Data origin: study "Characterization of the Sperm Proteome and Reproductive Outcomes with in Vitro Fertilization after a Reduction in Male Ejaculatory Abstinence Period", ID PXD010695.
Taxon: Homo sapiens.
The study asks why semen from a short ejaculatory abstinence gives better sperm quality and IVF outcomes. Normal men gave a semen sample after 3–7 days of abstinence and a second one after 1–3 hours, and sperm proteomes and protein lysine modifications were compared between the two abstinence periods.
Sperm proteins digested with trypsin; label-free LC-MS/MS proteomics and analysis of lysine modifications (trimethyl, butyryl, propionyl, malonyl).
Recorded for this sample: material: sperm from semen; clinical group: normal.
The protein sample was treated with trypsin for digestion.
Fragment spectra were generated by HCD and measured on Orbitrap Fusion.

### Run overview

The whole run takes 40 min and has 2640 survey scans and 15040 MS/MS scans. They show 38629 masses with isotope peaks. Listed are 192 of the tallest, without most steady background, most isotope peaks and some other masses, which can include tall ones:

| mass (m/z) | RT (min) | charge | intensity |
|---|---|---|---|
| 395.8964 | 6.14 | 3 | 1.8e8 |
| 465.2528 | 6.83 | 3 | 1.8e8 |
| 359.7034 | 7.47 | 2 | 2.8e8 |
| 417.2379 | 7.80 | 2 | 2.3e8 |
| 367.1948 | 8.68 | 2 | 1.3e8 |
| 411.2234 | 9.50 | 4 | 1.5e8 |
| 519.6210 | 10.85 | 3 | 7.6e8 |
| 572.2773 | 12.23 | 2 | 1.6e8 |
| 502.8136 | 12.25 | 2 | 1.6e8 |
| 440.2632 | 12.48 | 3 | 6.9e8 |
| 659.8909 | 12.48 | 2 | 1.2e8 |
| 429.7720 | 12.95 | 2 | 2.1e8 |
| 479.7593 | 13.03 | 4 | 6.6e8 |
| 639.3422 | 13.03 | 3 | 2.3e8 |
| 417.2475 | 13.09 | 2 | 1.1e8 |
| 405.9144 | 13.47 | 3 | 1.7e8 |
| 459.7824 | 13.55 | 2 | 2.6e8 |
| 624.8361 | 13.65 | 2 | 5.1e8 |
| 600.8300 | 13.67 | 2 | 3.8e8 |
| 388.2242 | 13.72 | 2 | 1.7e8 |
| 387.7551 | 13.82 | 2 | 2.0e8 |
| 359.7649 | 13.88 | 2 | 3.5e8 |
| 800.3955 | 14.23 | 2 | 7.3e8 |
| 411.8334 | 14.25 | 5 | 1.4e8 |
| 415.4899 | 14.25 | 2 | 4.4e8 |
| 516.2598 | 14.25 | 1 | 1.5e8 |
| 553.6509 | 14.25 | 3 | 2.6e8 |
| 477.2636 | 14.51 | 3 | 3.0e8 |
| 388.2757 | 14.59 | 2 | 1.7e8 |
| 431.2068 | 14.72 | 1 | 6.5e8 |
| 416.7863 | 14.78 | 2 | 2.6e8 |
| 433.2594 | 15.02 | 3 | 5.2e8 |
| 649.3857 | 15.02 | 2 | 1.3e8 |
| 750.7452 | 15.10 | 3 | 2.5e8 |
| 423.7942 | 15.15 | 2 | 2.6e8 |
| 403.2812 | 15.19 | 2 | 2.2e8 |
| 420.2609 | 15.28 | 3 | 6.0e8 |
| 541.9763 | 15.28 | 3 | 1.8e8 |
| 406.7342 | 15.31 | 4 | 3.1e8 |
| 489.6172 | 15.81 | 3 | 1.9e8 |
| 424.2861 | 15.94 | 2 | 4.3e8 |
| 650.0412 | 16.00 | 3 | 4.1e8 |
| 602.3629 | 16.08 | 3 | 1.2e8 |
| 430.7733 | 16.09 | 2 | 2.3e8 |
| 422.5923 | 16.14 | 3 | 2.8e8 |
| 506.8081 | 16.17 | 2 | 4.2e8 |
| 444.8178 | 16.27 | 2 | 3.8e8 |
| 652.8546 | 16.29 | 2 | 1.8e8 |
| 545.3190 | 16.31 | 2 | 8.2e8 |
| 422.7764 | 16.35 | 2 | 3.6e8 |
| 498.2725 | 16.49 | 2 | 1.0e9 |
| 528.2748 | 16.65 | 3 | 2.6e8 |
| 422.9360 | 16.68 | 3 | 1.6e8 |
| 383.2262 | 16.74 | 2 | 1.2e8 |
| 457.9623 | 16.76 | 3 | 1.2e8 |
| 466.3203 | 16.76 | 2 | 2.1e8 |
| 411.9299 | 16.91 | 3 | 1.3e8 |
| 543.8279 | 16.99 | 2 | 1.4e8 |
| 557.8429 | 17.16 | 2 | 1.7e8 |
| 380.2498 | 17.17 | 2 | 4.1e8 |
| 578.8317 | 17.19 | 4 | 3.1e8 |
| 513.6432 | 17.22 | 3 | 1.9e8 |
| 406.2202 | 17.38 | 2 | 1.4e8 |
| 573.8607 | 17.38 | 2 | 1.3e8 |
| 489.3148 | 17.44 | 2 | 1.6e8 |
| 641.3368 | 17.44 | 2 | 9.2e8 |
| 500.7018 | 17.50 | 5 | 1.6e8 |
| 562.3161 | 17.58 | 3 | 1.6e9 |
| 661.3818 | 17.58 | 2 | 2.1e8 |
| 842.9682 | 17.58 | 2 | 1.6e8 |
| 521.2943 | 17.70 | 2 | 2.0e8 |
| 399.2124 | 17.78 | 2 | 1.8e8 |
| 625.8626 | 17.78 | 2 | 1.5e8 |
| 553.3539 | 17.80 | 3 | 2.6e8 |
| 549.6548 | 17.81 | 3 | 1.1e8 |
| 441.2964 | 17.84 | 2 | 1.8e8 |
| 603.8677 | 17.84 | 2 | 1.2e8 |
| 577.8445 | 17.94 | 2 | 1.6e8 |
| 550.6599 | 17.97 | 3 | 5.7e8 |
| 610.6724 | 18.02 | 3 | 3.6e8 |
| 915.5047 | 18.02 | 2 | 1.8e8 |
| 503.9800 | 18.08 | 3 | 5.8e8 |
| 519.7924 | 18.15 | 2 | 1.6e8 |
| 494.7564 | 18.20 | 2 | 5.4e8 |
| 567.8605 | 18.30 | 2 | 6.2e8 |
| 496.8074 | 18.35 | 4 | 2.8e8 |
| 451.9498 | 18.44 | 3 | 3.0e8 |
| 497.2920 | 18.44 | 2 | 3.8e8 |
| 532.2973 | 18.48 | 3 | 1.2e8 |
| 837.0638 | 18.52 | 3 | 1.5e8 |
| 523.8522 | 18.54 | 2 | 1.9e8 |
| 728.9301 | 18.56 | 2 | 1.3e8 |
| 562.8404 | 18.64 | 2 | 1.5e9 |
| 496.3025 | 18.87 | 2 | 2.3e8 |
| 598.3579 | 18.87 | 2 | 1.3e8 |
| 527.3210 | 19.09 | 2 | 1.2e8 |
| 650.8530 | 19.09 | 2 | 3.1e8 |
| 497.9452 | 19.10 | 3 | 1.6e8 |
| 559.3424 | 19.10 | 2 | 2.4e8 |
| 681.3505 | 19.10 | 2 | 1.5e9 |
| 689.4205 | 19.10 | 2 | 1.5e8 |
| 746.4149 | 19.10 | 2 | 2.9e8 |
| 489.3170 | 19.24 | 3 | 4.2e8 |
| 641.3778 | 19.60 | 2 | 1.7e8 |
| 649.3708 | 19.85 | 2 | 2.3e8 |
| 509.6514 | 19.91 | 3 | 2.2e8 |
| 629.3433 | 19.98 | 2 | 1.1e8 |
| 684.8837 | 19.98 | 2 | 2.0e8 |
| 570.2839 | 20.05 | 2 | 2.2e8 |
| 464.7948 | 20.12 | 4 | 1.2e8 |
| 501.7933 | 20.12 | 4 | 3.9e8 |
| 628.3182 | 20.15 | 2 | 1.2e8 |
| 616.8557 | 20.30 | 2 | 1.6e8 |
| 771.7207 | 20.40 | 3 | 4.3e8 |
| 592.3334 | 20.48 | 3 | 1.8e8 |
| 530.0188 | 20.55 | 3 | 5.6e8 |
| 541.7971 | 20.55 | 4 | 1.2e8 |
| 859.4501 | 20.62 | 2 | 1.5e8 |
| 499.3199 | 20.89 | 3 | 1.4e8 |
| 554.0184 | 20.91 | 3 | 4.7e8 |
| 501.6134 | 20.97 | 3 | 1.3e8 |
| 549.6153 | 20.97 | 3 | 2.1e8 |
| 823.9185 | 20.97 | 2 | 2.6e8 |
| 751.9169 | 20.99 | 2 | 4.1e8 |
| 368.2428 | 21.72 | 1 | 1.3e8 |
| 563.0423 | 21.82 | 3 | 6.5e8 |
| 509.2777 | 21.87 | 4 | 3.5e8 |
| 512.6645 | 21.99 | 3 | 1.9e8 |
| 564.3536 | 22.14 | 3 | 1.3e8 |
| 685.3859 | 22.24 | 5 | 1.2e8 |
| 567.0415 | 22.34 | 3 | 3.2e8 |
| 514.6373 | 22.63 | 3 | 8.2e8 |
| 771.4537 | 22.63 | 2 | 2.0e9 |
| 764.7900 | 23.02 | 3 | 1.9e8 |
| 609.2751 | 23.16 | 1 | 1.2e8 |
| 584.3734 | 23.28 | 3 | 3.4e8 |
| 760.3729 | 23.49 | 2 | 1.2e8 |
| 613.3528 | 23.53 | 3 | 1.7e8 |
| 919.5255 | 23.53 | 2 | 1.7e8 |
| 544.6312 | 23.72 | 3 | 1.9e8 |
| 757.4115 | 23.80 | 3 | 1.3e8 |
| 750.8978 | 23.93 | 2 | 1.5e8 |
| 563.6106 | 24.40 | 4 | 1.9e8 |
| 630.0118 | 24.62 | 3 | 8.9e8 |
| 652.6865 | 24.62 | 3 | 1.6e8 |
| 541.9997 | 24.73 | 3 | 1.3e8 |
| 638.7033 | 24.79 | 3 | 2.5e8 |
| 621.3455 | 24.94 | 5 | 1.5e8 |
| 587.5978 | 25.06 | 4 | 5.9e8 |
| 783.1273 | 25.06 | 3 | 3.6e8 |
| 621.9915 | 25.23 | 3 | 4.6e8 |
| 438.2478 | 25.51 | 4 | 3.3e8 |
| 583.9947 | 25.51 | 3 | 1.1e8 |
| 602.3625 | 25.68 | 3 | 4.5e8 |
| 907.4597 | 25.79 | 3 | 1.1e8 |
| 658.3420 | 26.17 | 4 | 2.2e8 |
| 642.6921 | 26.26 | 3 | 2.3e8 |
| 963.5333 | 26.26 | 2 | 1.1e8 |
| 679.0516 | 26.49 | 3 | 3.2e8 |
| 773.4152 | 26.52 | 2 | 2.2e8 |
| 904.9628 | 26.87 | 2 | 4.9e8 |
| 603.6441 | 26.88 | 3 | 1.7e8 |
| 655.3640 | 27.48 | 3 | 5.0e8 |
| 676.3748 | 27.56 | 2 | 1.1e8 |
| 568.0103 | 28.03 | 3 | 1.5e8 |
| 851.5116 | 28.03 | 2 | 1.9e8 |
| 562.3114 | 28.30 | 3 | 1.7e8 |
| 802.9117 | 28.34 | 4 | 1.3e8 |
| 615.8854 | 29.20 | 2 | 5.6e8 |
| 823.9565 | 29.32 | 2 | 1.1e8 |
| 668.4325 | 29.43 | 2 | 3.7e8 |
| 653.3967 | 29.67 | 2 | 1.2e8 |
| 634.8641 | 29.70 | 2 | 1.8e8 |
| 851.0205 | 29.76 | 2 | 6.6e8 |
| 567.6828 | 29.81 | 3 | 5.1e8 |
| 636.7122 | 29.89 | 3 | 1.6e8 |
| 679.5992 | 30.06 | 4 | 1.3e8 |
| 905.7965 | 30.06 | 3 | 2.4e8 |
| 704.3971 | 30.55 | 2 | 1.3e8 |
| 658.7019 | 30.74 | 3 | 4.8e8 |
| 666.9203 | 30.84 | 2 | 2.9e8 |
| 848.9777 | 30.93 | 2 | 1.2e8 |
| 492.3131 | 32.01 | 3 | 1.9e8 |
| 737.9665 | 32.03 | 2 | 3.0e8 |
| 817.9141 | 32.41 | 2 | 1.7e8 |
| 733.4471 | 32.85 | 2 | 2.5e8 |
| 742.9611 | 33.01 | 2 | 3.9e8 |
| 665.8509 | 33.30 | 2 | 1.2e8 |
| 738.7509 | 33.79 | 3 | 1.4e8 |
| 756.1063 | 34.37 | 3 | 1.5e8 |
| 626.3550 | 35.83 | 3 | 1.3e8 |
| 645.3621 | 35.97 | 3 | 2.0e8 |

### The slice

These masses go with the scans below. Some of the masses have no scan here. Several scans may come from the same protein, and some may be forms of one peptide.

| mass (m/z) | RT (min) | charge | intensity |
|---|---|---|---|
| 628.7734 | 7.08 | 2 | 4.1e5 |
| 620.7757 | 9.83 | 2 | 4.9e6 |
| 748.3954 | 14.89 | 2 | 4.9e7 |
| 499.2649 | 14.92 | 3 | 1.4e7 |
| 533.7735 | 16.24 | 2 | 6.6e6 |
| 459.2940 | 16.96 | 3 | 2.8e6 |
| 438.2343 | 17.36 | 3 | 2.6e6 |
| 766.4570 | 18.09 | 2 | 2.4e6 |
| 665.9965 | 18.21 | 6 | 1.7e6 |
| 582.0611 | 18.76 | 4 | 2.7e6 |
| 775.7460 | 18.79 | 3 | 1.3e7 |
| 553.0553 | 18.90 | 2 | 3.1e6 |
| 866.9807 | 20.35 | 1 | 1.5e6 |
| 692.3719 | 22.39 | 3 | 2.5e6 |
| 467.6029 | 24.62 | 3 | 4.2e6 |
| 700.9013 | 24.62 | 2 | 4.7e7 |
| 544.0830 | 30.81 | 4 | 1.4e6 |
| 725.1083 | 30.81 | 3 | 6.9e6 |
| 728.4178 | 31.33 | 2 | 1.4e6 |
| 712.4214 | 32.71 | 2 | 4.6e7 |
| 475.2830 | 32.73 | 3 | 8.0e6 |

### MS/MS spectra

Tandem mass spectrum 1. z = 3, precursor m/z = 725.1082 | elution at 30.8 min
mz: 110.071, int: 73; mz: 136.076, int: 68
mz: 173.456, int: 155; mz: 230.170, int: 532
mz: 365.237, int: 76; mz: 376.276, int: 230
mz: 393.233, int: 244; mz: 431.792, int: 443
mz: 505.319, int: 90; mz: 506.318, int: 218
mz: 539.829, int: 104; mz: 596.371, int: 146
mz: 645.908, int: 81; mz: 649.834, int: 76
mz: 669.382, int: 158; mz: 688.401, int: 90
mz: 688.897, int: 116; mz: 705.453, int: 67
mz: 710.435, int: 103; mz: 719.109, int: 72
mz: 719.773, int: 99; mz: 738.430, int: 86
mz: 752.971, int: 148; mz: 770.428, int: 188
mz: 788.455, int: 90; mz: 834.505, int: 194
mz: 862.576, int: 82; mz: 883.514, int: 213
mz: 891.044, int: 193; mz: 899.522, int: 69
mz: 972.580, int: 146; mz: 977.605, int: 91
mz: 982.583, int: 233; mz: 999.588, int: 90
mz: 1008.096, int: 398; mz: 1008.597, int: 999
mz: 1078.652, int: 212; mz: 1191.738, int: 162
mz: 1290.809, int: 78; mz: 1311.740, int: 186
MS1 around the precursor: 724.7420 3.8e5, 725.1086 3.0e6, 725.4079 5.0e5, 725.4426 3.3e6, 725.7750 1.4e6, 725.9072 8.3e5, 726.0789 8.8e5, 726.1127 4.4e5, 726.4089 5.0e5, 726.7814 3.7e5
Sequences that fit:
1. [+229.1629]-YLYTLVITDK[+229.1629]EK[+229.1629] 0.99
Source protein: Large ribosomal subunit protein eL38 (RPL38, P63173)
Peak identities: cleaved tag = 230.170, y3^2+ = 431.792, b1 = 393.233, b6 = 982.583, y1 = 376.276, b2 = 506.318, b5 = 883.514, y5 = 1078.652, y10^2+ = 834.505, y11^2+ = 891.044, b4 = 770.428, b9 = 1311.740, y6 = 1191.738, b3 = 669.382, y9^2+ = 752.971, y6^2+ = 596.371, y5^2+ = 539.829, y4 = 977.605, y2 = 505.319, y3 = 862.576, y7^2+ = 645.908, y7 = 1290.809, a1 = 365.237, precursor-H2O^3+ = 719.109, b11^2+ = 899.522, immonium Y = 136.076

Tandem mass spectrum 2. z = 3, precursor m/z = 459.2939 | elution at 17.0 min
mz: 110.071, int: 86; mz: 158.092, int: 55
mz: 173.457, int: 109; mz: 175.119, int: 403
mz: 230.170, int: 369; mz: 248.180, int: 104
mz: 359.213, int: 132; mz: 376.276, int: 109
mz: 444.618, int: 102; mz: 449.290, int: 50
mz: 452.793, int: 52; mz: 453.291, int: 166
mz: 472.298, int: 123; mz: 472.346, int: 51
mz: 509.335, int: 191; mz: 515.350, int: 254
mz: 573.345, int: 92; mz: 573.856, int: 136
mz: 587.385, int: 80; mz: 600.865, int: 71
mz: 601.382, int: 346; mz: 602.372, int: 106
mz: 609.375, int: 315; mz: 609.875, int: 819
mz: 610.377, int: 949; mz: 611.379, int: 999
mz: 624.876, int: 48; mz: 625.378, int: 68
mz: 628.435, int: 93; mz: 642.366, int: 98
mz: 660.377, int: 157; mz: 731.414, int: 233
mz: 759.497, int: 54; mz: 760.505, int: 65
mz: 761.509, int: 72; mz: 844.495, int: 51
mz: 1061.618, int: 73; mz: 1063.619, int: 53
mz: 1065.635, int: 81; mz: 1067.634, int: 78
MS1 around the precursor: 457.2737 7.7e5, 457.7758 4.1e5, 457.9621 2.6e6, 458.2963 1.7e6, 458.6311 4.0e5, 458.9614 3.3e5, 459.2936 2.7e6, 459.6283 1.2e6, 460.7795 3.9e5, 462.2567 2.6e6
Sequences that fit:
1. [+229.1629]-EITSAIK[+229.1629]R 0.99
Source protein: Methylmalonyl-CoA mutase, mitochondrial (MMUT, P22033)
Peak identities: y1 = 175.119, cleaved tag = 230.170, b7^2+ = 601.382, y2-NH3 = 515.350, b5 = 731.414, y7^2+ = 509.335, precursor-H2O^3+ = 453.291, b4 = 660.377, b1 = 359.213, b2 = 472.298, b4-H2O = 642.366, y3-NH3 = 628.435, b3 = 573.345, y1-NH3 = 158.092, y6^2+ = 452.793, b6 = 844.495

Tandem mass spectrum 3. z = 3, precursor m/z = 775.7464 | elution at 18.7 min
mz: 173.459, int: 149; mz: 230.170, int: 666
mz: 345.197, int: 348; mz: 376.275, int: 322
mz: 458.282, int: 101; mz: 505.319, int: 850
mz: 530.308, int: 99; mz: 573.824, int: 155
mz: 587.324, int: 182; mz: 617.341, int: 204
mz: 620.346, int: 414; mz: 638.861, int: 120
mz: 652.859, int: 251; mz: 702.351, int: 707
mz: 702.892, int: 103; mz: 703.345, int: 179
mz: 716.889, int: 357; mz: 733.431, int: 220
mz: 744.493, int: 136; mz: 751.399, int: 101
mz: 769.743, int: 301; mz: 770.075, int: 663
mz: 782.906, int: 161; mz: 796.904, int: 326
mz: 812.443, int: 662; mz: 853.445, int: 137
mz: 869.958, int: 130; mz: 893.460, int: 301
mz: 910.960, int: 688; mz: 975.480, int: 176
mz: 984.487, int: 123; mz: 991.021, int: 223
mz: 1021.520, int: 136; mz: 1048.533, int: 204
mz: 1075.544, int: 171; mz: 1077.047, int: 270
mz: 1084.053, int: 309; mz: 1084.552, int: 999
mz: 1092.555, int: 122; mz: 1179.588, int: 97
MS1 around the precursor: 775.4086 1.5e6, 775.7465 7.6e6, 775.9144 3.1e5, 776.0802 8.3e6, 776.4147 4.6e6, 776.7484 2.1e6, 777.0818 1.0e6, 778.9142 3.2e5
Sequences that fit:
1. [+229.1629]-DLEDK[+229.1629]SSAQC[+57.0215]IDEK[+229.1629] 0.99
Source protein: Tektin-5 (TEKT5, Q96M29)
Peak identities: y2 = 505.319, b4 = 702.351, b12^2+ = 910.960, cleaved tag = 230.170, precursor-NH3^3+ = 770.075, y10^2+ = 812.443, y3 = 620.346, b9^2+ = 716.889, b1 = 345.197, b10^2+ = 796.904, y1 = 376.275, y5 = 893.460, precursor-H2O^3+ = 769.743, b8^2+ = 652.859, y13^2+ = 991.021, y4 = 733.431, b7^2+ = 617.341, b3 = 587.324, b13^2+ = 975.480, b6^2+ = 573.824, b11^2+ = 853.445, y6 = 1021.520, y11^2+ = 869.958, y7 = 1092.555, b2 = 458.282, b5^2+ = 530.308, y8 = 1179.588

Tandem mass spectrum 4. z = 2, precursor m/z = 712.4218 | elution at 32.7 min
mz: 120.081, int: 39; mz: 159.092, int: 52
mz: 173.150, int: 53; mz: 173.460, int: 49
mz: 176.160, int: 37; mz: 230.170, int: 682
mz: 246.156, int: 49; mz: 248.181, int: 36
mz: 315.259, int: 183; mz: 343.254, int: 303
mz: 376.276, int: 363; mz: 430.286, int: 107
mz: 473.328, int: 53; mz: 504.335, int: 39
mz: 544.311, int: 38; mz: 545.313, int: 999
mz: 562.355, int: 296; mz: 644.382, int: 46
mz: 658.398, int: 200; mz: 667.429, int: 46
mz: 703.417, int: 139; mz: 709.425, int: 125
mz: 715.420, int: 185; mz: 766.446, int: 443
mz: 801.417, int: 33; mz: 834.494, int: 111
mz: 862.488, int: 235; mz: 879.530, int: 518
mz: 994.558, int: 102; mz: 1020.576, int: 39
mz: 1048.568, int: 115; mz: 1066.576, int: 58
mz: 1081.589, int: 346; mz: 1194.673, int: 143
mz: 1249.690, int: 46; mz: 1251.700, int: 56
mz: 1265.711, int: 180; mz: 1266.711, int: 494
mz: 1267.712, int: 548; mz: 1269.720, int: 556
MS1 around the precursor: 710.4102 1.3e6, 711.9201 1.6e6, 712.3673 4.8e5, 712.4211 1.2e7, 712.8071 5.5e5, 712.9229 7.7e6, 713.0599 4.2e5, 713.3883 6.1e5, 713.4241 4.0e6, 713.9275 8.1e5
Sequences that fit:
1. [+229.1629]-LSDIGFWK[+229.1629] 0.99
Source protein: Tektin-5 (TEKT5, Q96M29)
Peak identities: b3 = 545.313, cleaved tag = 230.170, y5 = 879.530, y4 = 766.446, y1 = 376.276, y7 = 1081.589, b1 = 343.254, y2 = 562.355, b6 = 862.488, b4 = 658.398, b5 = 715.420, a1 = 315.259, precursor-H2O^2+ = 703.417, y3 = 709.425, b7 = 1048.568, a6 = 834.494, b2 = 430.286, y6 = 994.558, immonium W = 159.092, a7 = 1020.576, immonium F = 120.081

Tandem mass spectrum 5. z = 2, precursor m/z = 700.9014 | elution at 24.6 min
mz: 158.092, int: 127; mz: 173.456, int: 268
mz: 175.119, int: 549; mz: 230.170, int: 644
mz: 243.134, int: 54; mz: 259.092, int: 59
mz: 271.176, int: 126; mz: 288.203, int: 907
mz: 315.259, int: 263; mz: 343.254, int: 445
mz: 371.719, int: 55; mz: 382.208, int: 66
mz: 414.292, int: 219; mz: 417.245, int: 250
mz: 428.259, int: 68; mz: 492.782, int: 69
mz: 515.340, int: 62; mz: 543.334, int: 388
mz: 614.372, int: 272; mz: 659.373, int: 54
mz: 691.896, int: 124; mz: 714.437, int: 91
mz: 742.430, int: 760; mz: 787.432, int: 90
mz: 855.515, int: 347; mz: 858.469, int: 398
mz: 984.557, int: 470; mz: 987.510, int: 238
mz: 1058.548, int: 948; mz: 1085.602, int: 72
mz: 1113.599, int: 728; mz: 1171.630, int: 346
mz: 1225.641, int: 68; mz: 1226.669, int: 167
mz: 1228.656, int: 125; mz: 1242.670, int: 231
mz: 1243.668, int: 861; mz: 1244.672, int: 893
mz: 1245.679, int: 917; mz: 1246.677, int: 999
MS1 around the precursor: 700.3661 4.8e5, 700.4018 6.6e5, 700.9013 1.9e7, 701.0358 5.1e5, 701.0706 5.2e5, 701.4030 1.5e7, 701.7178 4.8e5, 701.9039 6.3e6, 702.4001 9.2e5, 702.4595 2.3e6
Sequences that fit:
1. [+229.1629]-LAEAQIEELR 0.99
Source protein: Diablo IAP-binding mitochondrial protein (DIABLO, Q9NR28)
Peak identities: y9 = 1058.548, y2 = 288.203, b5 = 742.430, b8 = 1113.599, cleaved tag = 230.170, y1 = 175.119, b7 = 984.557, b1 = 343.254, y7 = 858.469, b3 = 543.334, b6 = 855.515, b4 = 614.372, a1 = 315.259, y3 = 417.245, y8 = 987.510, b2 = 414.292, y1-NH3 = 158.092, y2-NH3 = 271.176, precursor-H2O^2+ = 691.896, a5 = 714.437, y6 = 787.432, a8 = 1085.602, a3 = 515.340, internal EE = 259.092, y5 = 659.373, internal IE = 243.134

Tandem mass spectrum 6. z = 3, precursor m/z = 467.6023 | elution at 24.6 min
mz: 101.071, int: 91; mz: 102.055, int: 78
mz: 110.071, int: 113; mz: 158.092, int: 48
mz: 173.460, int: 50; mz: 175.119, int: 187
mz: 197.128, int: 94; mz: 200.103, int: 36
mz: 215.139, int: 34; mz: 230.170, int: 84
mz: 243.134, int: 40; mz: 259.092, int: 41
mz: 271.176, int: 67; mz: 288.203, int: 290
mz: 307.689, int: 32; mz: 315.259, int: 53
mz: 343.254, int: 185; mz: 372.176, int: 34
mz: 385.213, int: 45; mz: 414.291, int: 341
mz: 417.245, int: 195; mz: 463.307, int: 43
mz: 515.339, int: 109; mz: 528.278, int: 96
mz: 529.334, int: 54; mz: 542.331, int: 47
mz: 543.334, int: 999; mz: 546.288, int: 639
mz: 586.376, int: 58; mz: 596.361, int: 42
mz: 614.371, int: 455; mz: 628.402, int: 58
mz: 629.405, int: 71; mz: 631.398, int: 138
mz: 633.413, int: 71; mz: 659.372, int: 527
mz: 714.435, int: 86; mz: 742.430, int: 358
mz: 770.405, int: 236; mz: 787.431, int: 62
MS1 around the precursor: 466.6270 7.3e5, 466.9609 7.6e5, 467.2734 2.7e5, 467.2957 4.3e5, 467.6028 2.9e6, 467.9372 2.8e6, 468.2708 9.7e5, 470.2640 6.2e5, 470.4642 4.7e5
Same neutral mass as scan 5, at another charge and at about the same time. Shared peaks include scan 5's b3, b4, b5, y1, y2, y3, y5 and y6.
Sequences that fit:
1. [+229.1629]-LAEAQIEELR 0.99
Source protein: Diablo IAP-binding mitochondrial protein (DIABLO, Q9NR28)
Peak identities: b3 = 543.334, y4 = 546.288, y5 = 659.372, b4 = 614.371, b5 = 742.430, b2 = 414.291, y2 = 288.203, y6-NH3 = 770.405, y3 = 417.245, y1 = 175.119, b1 = 343.254, a3 = 515.339, y4-H2O = 528.278, immonium Q = 101.071, a5 = 714.435, cleaved tag = 230.170, immonium E = 102.055, y2-NH3 = 271.176, y6 = 787.431, a4 = 586.376, a1 = 315.259, y1-NH3 = 158.092, y6-H2O^2+ = 385.213, b4-H2O = 596.361, internal EE = 259.092, internal IE = 243.134, internal AQ = 200.103, internal IE-CO = 215.139, internal IEE = 372.176

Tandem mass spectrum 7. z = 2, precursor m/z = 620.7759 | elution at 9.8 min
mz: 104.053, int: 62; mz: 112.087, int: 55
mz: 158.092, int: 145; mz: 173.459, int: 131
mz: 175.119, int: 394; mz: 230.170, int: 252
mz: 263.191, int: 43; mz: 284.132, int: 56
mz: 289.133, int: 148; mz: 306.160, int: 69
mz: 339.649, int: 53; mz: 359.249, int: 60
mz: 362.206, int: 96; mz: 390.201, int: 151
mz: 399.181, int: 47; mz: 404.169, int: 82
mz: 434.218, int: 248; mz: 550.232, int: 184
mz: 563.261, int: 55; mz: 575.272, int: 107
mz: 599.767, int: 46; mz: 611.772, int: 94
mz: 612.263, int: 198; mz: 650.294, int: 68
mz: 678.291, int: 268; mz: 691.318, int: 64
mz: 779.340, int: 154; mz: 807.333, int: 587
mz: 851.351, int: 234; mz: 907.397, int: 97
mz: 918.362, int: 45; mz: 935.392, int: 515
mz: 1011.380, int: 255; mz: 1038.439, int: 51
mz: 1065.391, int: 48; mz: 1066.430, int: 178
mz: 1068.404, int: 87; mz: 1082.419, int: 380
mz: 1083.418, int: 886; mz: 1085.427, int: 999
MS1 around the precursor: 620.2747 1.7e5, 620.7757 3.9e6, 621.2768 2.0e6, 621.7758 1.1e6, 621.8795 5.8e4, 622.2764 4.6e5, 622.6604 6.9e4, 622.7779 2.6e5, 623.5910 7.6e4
Sequences that fit:
1. [+229.1629]-C[+57.0215]C[+57.0215]QEQMR 0.99
Source protein: Tektin-5 (TEKT5, Q96M29)
Peak identities: b4 = 807.333, b5 = 935.392, y1 = 175.119, b3 = 678.291, cleaved tag = 230.170, y3 = 434.218, y6 = 851.351, precursor-NH3^2+ = 612.263, b2 = 550.232, b6 = 1066.430, a4 = 779.340, b1 = 390.201, y2-NH3 = 289.133, y1-NH3 = 158.092, a5 = 907.397, a1 = 362.206, precursor-H2O^2+ = 611.772, y2 = 306.160, a3 = 650.294, y5 = 691.318, immonium M = 104.053, immonium R-NH3 = 112.087, y4 = 563.261, a6 = 1038.439, b5-NH3 = 918.362

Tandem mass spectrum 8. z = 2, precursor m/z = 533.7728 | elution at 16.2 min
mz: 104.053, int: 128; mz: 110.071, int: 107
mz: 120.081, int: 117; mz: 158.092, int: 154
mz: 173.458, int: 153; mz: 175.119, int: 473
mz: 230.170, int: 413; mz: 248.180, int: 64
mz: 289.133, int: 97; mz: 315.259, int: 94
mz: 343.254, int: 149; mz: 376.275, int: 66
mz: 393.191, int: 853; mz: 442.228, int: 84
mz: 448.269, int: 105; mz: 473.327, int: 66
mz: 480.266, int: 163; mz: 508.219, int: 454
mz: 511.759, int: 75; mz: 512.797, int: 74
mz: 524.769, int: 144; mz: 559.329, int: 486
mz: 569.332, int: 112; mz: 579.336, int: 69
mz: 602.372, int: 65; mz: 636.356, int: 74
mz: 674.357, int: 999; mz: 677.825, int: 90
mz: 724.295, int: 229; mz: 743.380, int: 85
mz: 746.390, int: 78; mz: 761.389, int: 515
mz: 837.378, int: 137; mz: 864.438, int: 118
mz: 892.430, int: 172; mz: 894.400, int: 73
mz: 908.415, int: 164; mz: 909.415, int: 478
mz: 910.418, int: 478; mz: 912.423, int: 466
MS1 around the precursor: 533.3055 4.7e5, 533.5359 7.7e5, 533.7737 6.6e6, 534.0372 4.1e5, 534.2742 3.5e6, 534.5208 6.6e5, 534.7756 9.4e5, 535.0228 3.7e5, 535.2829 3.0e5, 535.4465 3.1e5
Sequences that fit:
1. [+229.1629]-LTDDSMR 0.98
Source protein: Tektin-5 (TEKT5, Q96M29)
Peak identities: b4 = 674.357, y3 = 393.191, b5 = 761.389, b3 = 559.329, y1 = 175.119, y4 = 508.219, cleaved tag = 230.170, y6 = 724.295, b6 = 892.430, y1-NH3 = 158.092, b1 = 343.254, precursor-H2O^2+ = 524.769, immonium M = 104.053, a6 = 864.438, y2-NH3 = 289.133, a1 = 315.259, b5-H2O = 743.380

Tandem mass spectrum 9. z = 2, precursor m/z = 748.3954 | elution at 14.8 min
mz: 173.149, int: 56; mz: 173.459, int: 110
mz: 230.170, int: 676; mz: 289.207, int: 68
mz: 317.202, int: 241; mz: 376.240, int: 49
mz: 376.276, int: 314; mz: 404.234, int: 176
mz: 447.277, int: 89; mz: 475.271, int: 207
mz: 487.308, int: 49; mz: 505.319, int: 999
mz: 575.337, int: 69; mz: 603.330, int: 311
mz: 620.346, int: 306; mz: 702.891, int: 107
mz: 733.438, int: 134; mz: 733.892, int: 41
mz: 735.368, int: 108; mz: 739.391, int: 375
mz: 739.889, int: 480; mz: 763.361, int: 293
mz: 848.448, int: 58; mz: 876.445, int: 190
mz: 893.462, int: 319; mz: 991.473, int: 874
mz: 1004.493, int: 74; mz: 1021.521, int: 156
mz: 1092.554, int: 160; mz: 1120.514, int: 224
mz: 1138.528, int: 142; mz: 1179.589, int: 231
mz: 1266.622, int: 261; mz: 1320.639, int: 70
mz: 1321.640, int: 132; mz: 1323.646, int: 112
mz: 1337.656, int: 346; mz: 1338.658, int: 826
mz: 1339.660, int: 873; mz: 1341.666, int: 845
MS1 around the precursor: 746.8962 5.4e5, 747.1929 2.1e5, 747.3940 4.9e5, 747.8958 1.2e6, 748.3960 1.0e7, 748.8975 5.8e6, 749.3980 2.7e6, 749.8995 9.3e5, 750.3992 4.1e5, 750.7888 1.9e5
Relative to scan 3, this peptide measures about 829.44 Da lighter. Recurring here: that scan's y1, y2, y3, y5, y6, y7 and y8.
Sequences that fit:
1. [+229.1629]-SSAQC[+57.0215]IDEK[+229.1629] 0.99
Source protein: Tektin-5 (TEKT5, Q96M29)
Peak identities: y2 = 505.319, b7 = 991.473, cleaved tag = 230.170, precursor-NH3^2+ = 739.889, precursor-H2O^2+ = 739.391, y5 = 893.462, y1 = 376.276, b4 = 603.330, y3 = 620.346, b5 = 763.361, b1 = 317.202, y8 = 1179.589, b8 = 1120.514, b3 = 475.271, b6 = 876.445, b2 = 404.234, y7 = 1092.554, y6 = 1021.521, a5 = 735.368, a3 = 447.277, y6-NH3 = 1004.493, a4 = 575.337, a1 = 289.207, a6 = 848.448, a2 = 376.240, y2-H2O = 487.308

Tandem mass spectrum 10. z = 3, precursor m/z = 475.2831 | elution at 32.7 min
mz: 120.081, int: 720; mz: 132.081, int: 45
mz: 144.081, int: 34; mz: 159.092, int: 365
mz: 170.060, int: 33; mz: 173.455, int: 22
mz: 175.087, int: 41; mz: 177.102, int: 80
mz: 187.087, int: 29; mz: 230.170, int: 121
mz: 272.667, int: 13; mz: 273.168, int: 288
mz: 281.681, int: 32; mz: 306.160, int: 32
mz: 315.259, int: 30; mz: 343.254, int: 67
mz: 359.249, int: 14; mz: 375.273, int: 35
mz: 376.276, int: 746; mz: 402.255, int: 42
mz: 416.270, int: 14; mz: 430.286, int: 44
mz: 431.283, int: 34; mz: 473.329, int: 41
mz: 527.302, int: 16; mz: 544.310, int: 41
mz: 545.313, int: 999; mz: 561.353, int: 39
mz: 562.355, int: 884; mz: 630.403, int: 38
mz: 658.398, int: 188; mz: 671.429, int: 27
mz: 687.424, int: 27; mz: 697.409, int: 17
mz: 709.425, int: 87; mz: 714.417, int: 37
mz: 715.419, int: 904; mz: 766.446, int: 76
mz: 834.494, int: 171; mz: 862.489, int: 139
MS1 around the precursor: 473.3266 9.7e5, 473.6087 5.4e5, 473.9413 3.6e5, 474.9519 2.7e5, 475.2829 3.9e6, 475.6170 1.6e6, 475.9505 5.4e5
The same neutral mass as scan 4, at another charge and at about the same time. The peaks in common include scan 4's b3, b4, b5, b6, y1, y2, y3 and y4.
Sequences that fit:
1. [+229.1629]-LSDIGFWK[+229.1629] 0.99
Source protein: Tektin-5 (TEKT5, Q96M29)
Peak identities: b3 = 545.313, b5 = 715.419, y2 = 562.355, y1 = 376.276, immonium F = 120.081, immonium W = 159.092, y2-NH3^2+ = 273.168, b4 = 658.398, a6 = 834.494, b6 = 862.489, cleaved tag = 230.170, y3 = 709.425, y4 = 766.446, b1 = 343.254, b2 = 430.286, a4 = 630.403, y2^2+ = 281.681, a1 = 315.259, a5 = 687.424, b5-H2O = 697.409, b3-H2O = 527.302, y1-NH3 = 359.249

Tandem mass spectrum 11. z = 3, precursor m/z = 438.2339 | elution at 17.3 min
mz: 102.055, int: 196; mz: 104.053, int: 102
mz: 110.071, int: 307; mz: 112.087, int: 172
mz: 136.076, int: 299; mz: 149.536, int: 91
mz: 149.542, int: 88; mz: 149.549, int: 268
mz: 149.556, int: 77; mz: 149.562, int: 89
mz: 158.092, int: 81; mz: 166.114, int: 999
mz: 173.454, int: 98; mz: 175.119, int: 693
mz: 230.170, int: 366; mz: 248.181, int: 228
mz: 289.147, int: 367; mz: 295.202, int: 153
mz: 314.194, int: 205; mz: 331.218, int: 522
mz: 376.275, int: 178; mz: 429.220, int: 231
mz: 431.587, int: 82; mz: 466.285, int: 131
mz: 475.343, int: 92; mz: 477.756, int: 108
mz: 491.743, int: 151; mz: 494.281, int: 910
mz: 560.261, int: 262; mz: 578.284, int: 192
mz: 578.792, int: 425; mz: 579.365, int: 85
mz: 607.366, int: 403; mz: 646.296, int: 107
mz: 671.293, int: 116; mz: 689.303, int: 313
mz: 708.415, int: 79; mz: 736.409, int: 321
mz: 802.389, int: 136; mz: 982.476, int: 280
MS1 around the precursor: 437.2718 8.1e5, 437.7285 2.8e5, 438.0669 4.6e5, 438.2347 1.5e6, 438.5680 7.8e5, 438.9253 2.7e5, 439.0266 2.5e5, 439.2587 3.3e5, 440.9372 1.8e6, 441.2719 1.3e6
Sequences that fit:
1. [+229.1629]-TYLEMDRR 0.99
Source protein: WD repeat-containing protein 35 (WDR35, Q9P2L0)
Peak identities: y2^2+ = 166.114, b2 = 494.281, y1 = 175.119, b1 = 331.218, b3 = 607.366, y4^2+ = 289.147, cleaved tag = 230.170, b4 = 736.409, y5-NH3 = 689.303, immonium Y = 136.076, b6 = 982.476, y4-NH3 = 560.261, y3-NH3 = 429.220, y2-NH3 = 314.194, immonium E = 102.055, immonium R-NH3 = 112.087, y7^2+ = 491.743, y6-NH3 = 802.389, a2 = 466.285, immonium M = 104.053, a3 = 579.365, y1-NH3 = 158.092, a4 = 708.415

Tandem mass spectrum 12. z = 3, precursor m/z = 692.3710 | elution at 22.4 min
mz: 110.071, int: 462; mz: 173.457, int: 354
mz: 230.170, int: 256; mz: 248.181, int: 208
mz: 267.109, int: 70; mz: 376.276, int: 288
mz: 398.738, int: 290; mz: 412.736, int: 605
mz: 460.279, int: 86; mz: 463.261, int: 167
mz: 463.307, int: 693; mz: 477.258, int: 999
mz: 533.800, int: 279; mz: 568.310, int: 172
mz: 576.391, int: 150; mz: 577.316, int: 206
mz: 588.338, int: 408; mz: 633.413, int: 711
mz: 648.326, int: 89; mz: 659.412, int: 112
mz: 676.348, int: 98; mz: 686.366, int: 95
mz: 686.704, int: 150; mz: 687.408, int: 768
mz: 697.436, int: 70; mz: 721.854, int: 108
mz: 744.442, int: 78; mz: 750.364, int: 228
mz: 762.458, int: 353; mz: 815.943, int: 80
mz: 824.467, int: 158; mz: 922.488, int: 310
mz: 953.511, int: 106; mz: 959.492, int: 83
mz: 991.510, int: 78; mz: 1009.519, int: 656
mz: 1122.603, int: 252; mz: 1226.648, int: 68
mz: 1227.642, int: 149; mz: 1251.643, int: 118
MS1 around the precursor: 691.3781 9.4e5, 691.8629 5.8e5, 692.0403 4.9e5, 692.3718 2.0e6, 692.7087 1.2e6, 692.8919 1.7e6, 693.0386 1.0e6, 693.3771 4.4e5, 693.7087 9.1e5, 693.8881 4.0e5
Sequences that fit:
1. [+229.1629]-MVQVHELSC[+57.0215]EGISK[+229.1629] 0.99
Source protein: Protein transport protein Sec23B (SEC23B, Q15437)
Peak identities: b6^2+ = 477.258, b4 = 687.408, y4 = 633.413, y2 = 463.307, y7 = 1009.519, b5^2+ = 412.736, immonium H = 110.071, b3 = 588.338, y5 = 762.458, y6 = 922.488, y1 = 376.276, b7^2+ = 533.800, cleaved tag = 230.170, y8 = 1122.603, b11^2+ = 750.364, b8^2+ = 577.316, b8-H2O^2+ = 568.310, b5 = 824.467, y3 = 576.391, precursor-NH3^3+ = 686.704, y9 = 1251.643, a4 = 659.412, b10^2+ = 721.854, b6 = 953.511, precursor-H2O^3+ = 686.366, b9-H2O^2+ = 648.326, b2 = 460.279, y5-H2O = 744.442, y7-H2O = 991.510, internal HE = 267.109

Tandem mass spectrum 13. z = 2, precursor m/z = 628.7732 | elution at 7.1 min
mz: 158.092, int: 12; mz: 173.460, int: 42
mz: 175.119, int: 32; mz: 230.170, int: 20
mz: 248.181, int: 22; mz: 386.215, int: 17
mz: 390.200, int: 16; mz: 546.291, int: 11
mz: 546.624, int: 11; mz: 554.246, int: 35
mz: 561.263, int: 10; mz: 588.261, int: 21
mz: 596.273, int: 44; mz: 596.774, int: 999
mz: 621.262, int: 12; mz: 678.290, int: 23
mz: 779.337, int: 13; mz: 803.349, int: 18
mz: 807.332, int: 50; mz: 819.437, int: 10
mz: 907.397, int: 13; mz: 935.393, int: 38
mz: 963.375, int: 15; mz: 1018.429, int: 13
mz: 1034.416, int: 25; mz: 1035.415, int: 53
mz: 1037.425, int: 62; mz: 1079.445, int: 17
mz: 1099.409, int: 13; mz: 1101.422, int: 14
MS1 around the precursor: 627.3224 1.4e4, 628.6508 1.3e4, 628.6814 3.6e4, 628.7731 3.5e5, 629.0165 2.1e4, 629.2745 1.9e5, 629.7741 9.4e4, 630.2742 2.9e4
Against scan 7, this peptide measures about 15.99 Da heavier. Shared peaks include that scan's b1, b3, b4, b5 and y1.
Sequences that fit:
1. [+229.1629]-C[+57.0215]C[+57.0215]QEQM[+15.9949]R 0.90
Source protein: Tektin-5 (TEKT5, Q96M29)
Peak identities: precursor-CH4SO^2+ = 596.774, b4 = 807.332, b5 = 935.393, y1 = 175.119, b3 = 678.290, cleaved tag = 230.170, y6-CH4SO = 803.349, y3-CH4SO = 386.215, b1 = 390.200, b6-CH4SO = 1018.429, a4 = 779.337, a5 = 907.397, y1-NH3 = 158.092

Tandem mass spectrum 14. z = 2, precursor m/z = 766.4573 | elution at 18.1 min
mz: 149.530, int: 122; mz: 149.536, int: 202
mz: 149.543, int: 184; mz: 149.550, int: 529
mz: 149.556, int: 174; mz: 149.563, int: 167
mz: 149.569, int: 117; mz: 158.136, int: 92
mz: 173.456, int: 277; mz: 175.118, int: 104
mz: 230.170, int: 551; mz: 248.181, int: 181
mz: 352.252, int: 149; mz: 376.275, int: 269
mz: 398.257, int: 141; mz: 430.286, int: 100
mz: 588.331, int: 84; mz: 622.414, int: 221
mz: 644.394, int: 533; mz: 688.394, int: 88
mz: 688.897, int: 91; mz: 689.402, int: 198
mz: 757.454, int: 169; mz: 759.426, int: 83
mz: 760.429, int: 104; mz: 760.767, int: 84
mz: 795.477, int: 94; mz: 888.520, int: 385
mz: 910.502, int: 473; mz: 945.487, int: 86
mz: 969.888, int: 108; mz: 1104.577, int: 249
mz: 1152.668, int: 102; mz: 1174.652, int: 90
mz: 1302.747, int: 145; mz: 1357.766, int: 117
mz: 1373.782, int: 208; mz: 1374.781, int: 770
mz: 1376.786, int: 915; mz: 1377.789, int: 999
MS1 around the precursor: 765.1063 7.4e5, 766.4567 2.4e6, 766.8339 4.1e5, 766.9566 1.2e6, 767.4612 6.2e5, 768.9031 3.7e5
Sequences that fit:
1. [+229.1629]-K[+229.1629]GEDFVK[+229.1629] with a sodium ion in place of a proton (+21.982 Da); the site is not settled 0.40
Source protein: Malate dehydrogenase, mitochondrial (MDH2, P40926), if the peptide is right
Peak identities: cleaved tag = 230.170, b4 = 910.502, y1 = 376.275, y3 = 622.414, precursor-H2O^2+ = 757.454, y6 = 945.487, y4 = 759.426

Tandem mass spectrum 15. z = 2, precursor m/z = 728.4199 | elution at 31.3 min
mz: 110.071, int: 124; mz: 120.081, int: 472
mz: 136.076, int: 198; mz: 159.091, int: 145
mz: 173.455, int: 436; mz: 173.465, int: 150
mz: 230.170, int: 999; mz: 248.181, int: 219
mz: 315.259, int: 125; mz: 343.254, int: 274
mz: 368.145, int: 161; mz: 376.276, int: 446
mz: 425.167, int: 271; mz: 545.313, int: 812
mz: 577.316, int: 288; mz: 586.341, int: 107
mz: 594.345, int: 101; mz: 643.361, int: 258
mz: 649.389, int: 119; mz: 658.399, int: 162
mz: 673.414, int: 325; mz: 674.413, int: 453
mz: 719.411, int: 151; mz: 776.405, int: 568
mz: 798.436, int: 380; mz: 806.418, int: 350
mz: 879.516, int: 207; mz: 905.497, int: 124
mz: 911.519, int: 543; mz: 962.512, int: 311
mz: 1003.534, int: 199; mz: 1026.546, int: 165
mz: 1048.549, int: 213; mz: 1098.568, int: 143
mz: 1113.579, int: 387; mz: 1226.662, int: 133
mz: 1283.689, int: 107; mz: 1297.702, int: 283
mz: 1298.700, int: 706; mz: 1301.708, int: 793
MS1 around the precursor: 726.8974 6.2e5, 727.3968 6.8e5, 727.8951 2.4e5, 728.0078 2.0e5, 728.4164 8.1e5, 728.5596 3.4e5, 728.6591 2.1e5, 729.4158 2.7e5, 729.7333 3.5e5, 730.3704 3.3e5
Compared with scan 4, the neutral mass is about 32.00 Da heavier. Shared peaks include that scan's b1, b3, b4 and y1. Shifted by that mass: scan 4's y2 to 594.345, y4 to 798.436, y5 to 911.519, y6 to 1026.546, y7 to 1113.579.
Sequences that fit:
1. [+229.1629]-LSDIGFW[+31.9898]K[+229.1629] 0.90
Source protein: Tektin-5 (TEKT5, Q96M29)
Peak identities: cleaved tag = 230.170, b3 = 545.313, y5 = 911.519, immonium F = 120.081, y1 = 376.276, y7 = 1113.579, y4 = 798.436, y2-NH3 = 577.316, b1 = 343.254, y6 = 1026.546, b4 = 658.399, precursor-H2O^2+ = 719.411, immonium W = 159.091, a1 = 315.259, y2 = 594.345

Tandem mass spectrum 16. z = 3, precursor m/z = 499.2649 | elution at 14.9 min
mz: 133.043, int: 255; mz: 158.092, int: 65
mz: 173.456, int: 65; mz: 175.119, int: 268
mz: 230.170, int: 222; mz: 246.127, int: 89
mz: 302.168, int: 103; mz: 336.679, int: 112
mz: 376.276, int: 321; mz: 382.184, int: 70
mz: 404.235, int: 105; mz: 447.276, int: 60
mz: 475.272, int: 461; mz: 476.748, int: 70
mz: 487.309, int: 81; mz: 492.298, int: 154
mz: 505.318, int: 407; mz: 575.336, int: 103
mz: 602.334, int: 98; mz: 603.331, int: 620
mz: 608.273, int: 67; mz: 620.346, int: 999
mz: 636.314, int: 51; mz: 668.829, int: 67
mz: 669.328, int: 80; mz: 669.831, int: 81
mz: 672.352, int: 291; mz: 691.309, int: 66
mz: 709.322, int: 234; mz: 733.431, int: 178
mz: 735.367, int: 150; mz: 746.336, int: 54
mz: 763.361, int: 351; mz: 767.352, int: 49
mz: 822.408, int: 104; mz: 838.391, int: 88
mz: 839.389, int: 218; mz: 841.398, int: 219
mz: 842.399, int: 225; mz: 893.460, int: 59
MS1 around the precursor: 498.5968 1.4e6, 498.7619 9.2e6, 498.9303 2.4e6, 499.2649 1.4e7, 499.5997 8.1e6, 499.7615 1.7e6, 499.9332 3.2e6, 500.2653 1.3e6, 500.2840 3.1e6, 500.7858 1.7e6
The same neutral mass as scan 9, at another charge and at about the same time. Shared peaks include scan 9's b2, b3, b4, b5, y1, y2, y3 and y5.
Sequences that fit:
1. [+229.1629]-SSAQC[+57.0215]IDEK[+229.1629] 0.99
Source protein: Tektin-5 (TEKT5, Q96M29)
Peak identities: y3 = 620.346, b4 = 603.331, b3 = 475.272, y2 = 505.318, b5 = 763.361, y1 = 376.276, immonium C(cam) = 133.043, cleaved tag = 230.170, y4 = 733.431, a5 = 735.367, b2 = 404.235, a4 = 575.336, y3-H2O = 602.334, y2-H2O = 487.309, a3 = 447.276, y5 = 893.460, b5-NH3 = 746.336

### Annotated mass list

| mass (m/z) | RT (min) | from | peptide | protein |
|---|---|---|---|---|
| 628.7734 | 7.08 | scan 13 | [+229.1629]-C[+57.0215]C[+57.0215]QEQM[+15.9949]R | TEKT5 |
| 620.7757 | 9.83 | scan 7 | [+229.1629]-C[+57.0215]C[+57.0215]QEQMR | TEKT5 |
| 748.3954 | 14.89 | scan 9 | [+229.1629]-SSAQC[+57.0215]IDEK[+229.1629] | TEKT5 |
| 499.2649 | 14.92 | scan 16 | [+229.1629]-SSAQC[+57.0215]IDEK[+229.1629] | TEKT5 |
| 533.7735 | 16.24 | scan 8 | [+229.1629]-LTDDSMR | TEKT5 |
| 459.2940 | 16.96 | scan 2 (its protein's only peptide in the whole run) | [+229.1629]-EITSAIK[+229.1629]R | MMUT (rests on one peptide) |
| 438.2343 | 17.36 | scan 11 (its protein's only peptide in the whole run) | [+229.1629]-TYLEMDRR | WDR35 (rests on one peptide) |
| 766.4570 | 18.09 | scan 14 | [+229.1629]-K[+229.1629]GEDFVK[+229.1629], carrying a sodium ion in place of a proton (+21.982 Da) at an undetermined site (only a guess) | MDH2, if the peptide is right |
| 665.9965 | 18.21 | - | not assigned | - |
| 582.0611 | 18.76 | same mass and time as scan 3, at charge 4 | [+229.1629]-DLEDK[+229.1629]SSAQC[+57.0215]IDEK[+229.1629] | TEKT5 |
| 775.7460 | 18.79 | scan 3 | [+229.1629]-DLEDK[+229.1629]SSAQC[+57.0215]IDEK[+229.1629] | TEKT5 |
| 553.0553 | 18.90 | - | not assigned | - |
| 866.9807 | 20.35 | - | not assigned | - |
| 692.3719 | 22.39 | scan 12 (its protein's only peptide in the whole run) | [+229.1629]-MVQVHELSC[+57.0215]EGISK[+229.1629] | SEC23B (rests on one peptide) |
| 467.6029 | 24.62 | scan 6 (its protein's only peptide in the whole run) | [+229.1629]-LAEAQIEELR | DIABLO (rests on one peptide) |
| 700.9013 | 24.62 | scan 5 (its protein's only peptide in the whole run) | [+229.1629]-LAEAQIEELR | DIABLO (rests on one peptide) |
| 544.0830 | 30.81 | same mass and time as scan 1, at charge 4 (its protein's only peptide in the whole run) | [+229.1629]-YLYTLVITDK[+229.1629]EK[+229.1629] | RPL38 (rests on one peptide) |
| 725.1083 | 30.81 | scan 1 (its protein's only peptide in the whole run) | [+229.1629]-YLYTLVITDK[+229.1629]EK[+229.1629] | RPL38 (rests on one peptide) |
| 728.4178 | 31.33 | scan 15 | [+229.1629]-LSDIGFW[+31.9898]K[+229.1629] | TEKT5 |
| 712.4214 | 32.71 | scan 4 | [+229.1629]-LSDIGFWK[+229.1629] | TEKT5 |
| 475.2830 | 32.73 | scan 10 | [+229.1629]-LSDIGFWK[+229.1629] | TEKT5 |

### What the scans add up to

- Scans 3, 4, 7, 8, 9, 10, 13, 15 and 16: 5 peptides of Tektin-5 (TEKT5, Q96M29). These scans cover residues 115-121, 145-152, 223-229 and 252-265 of its 485 residues.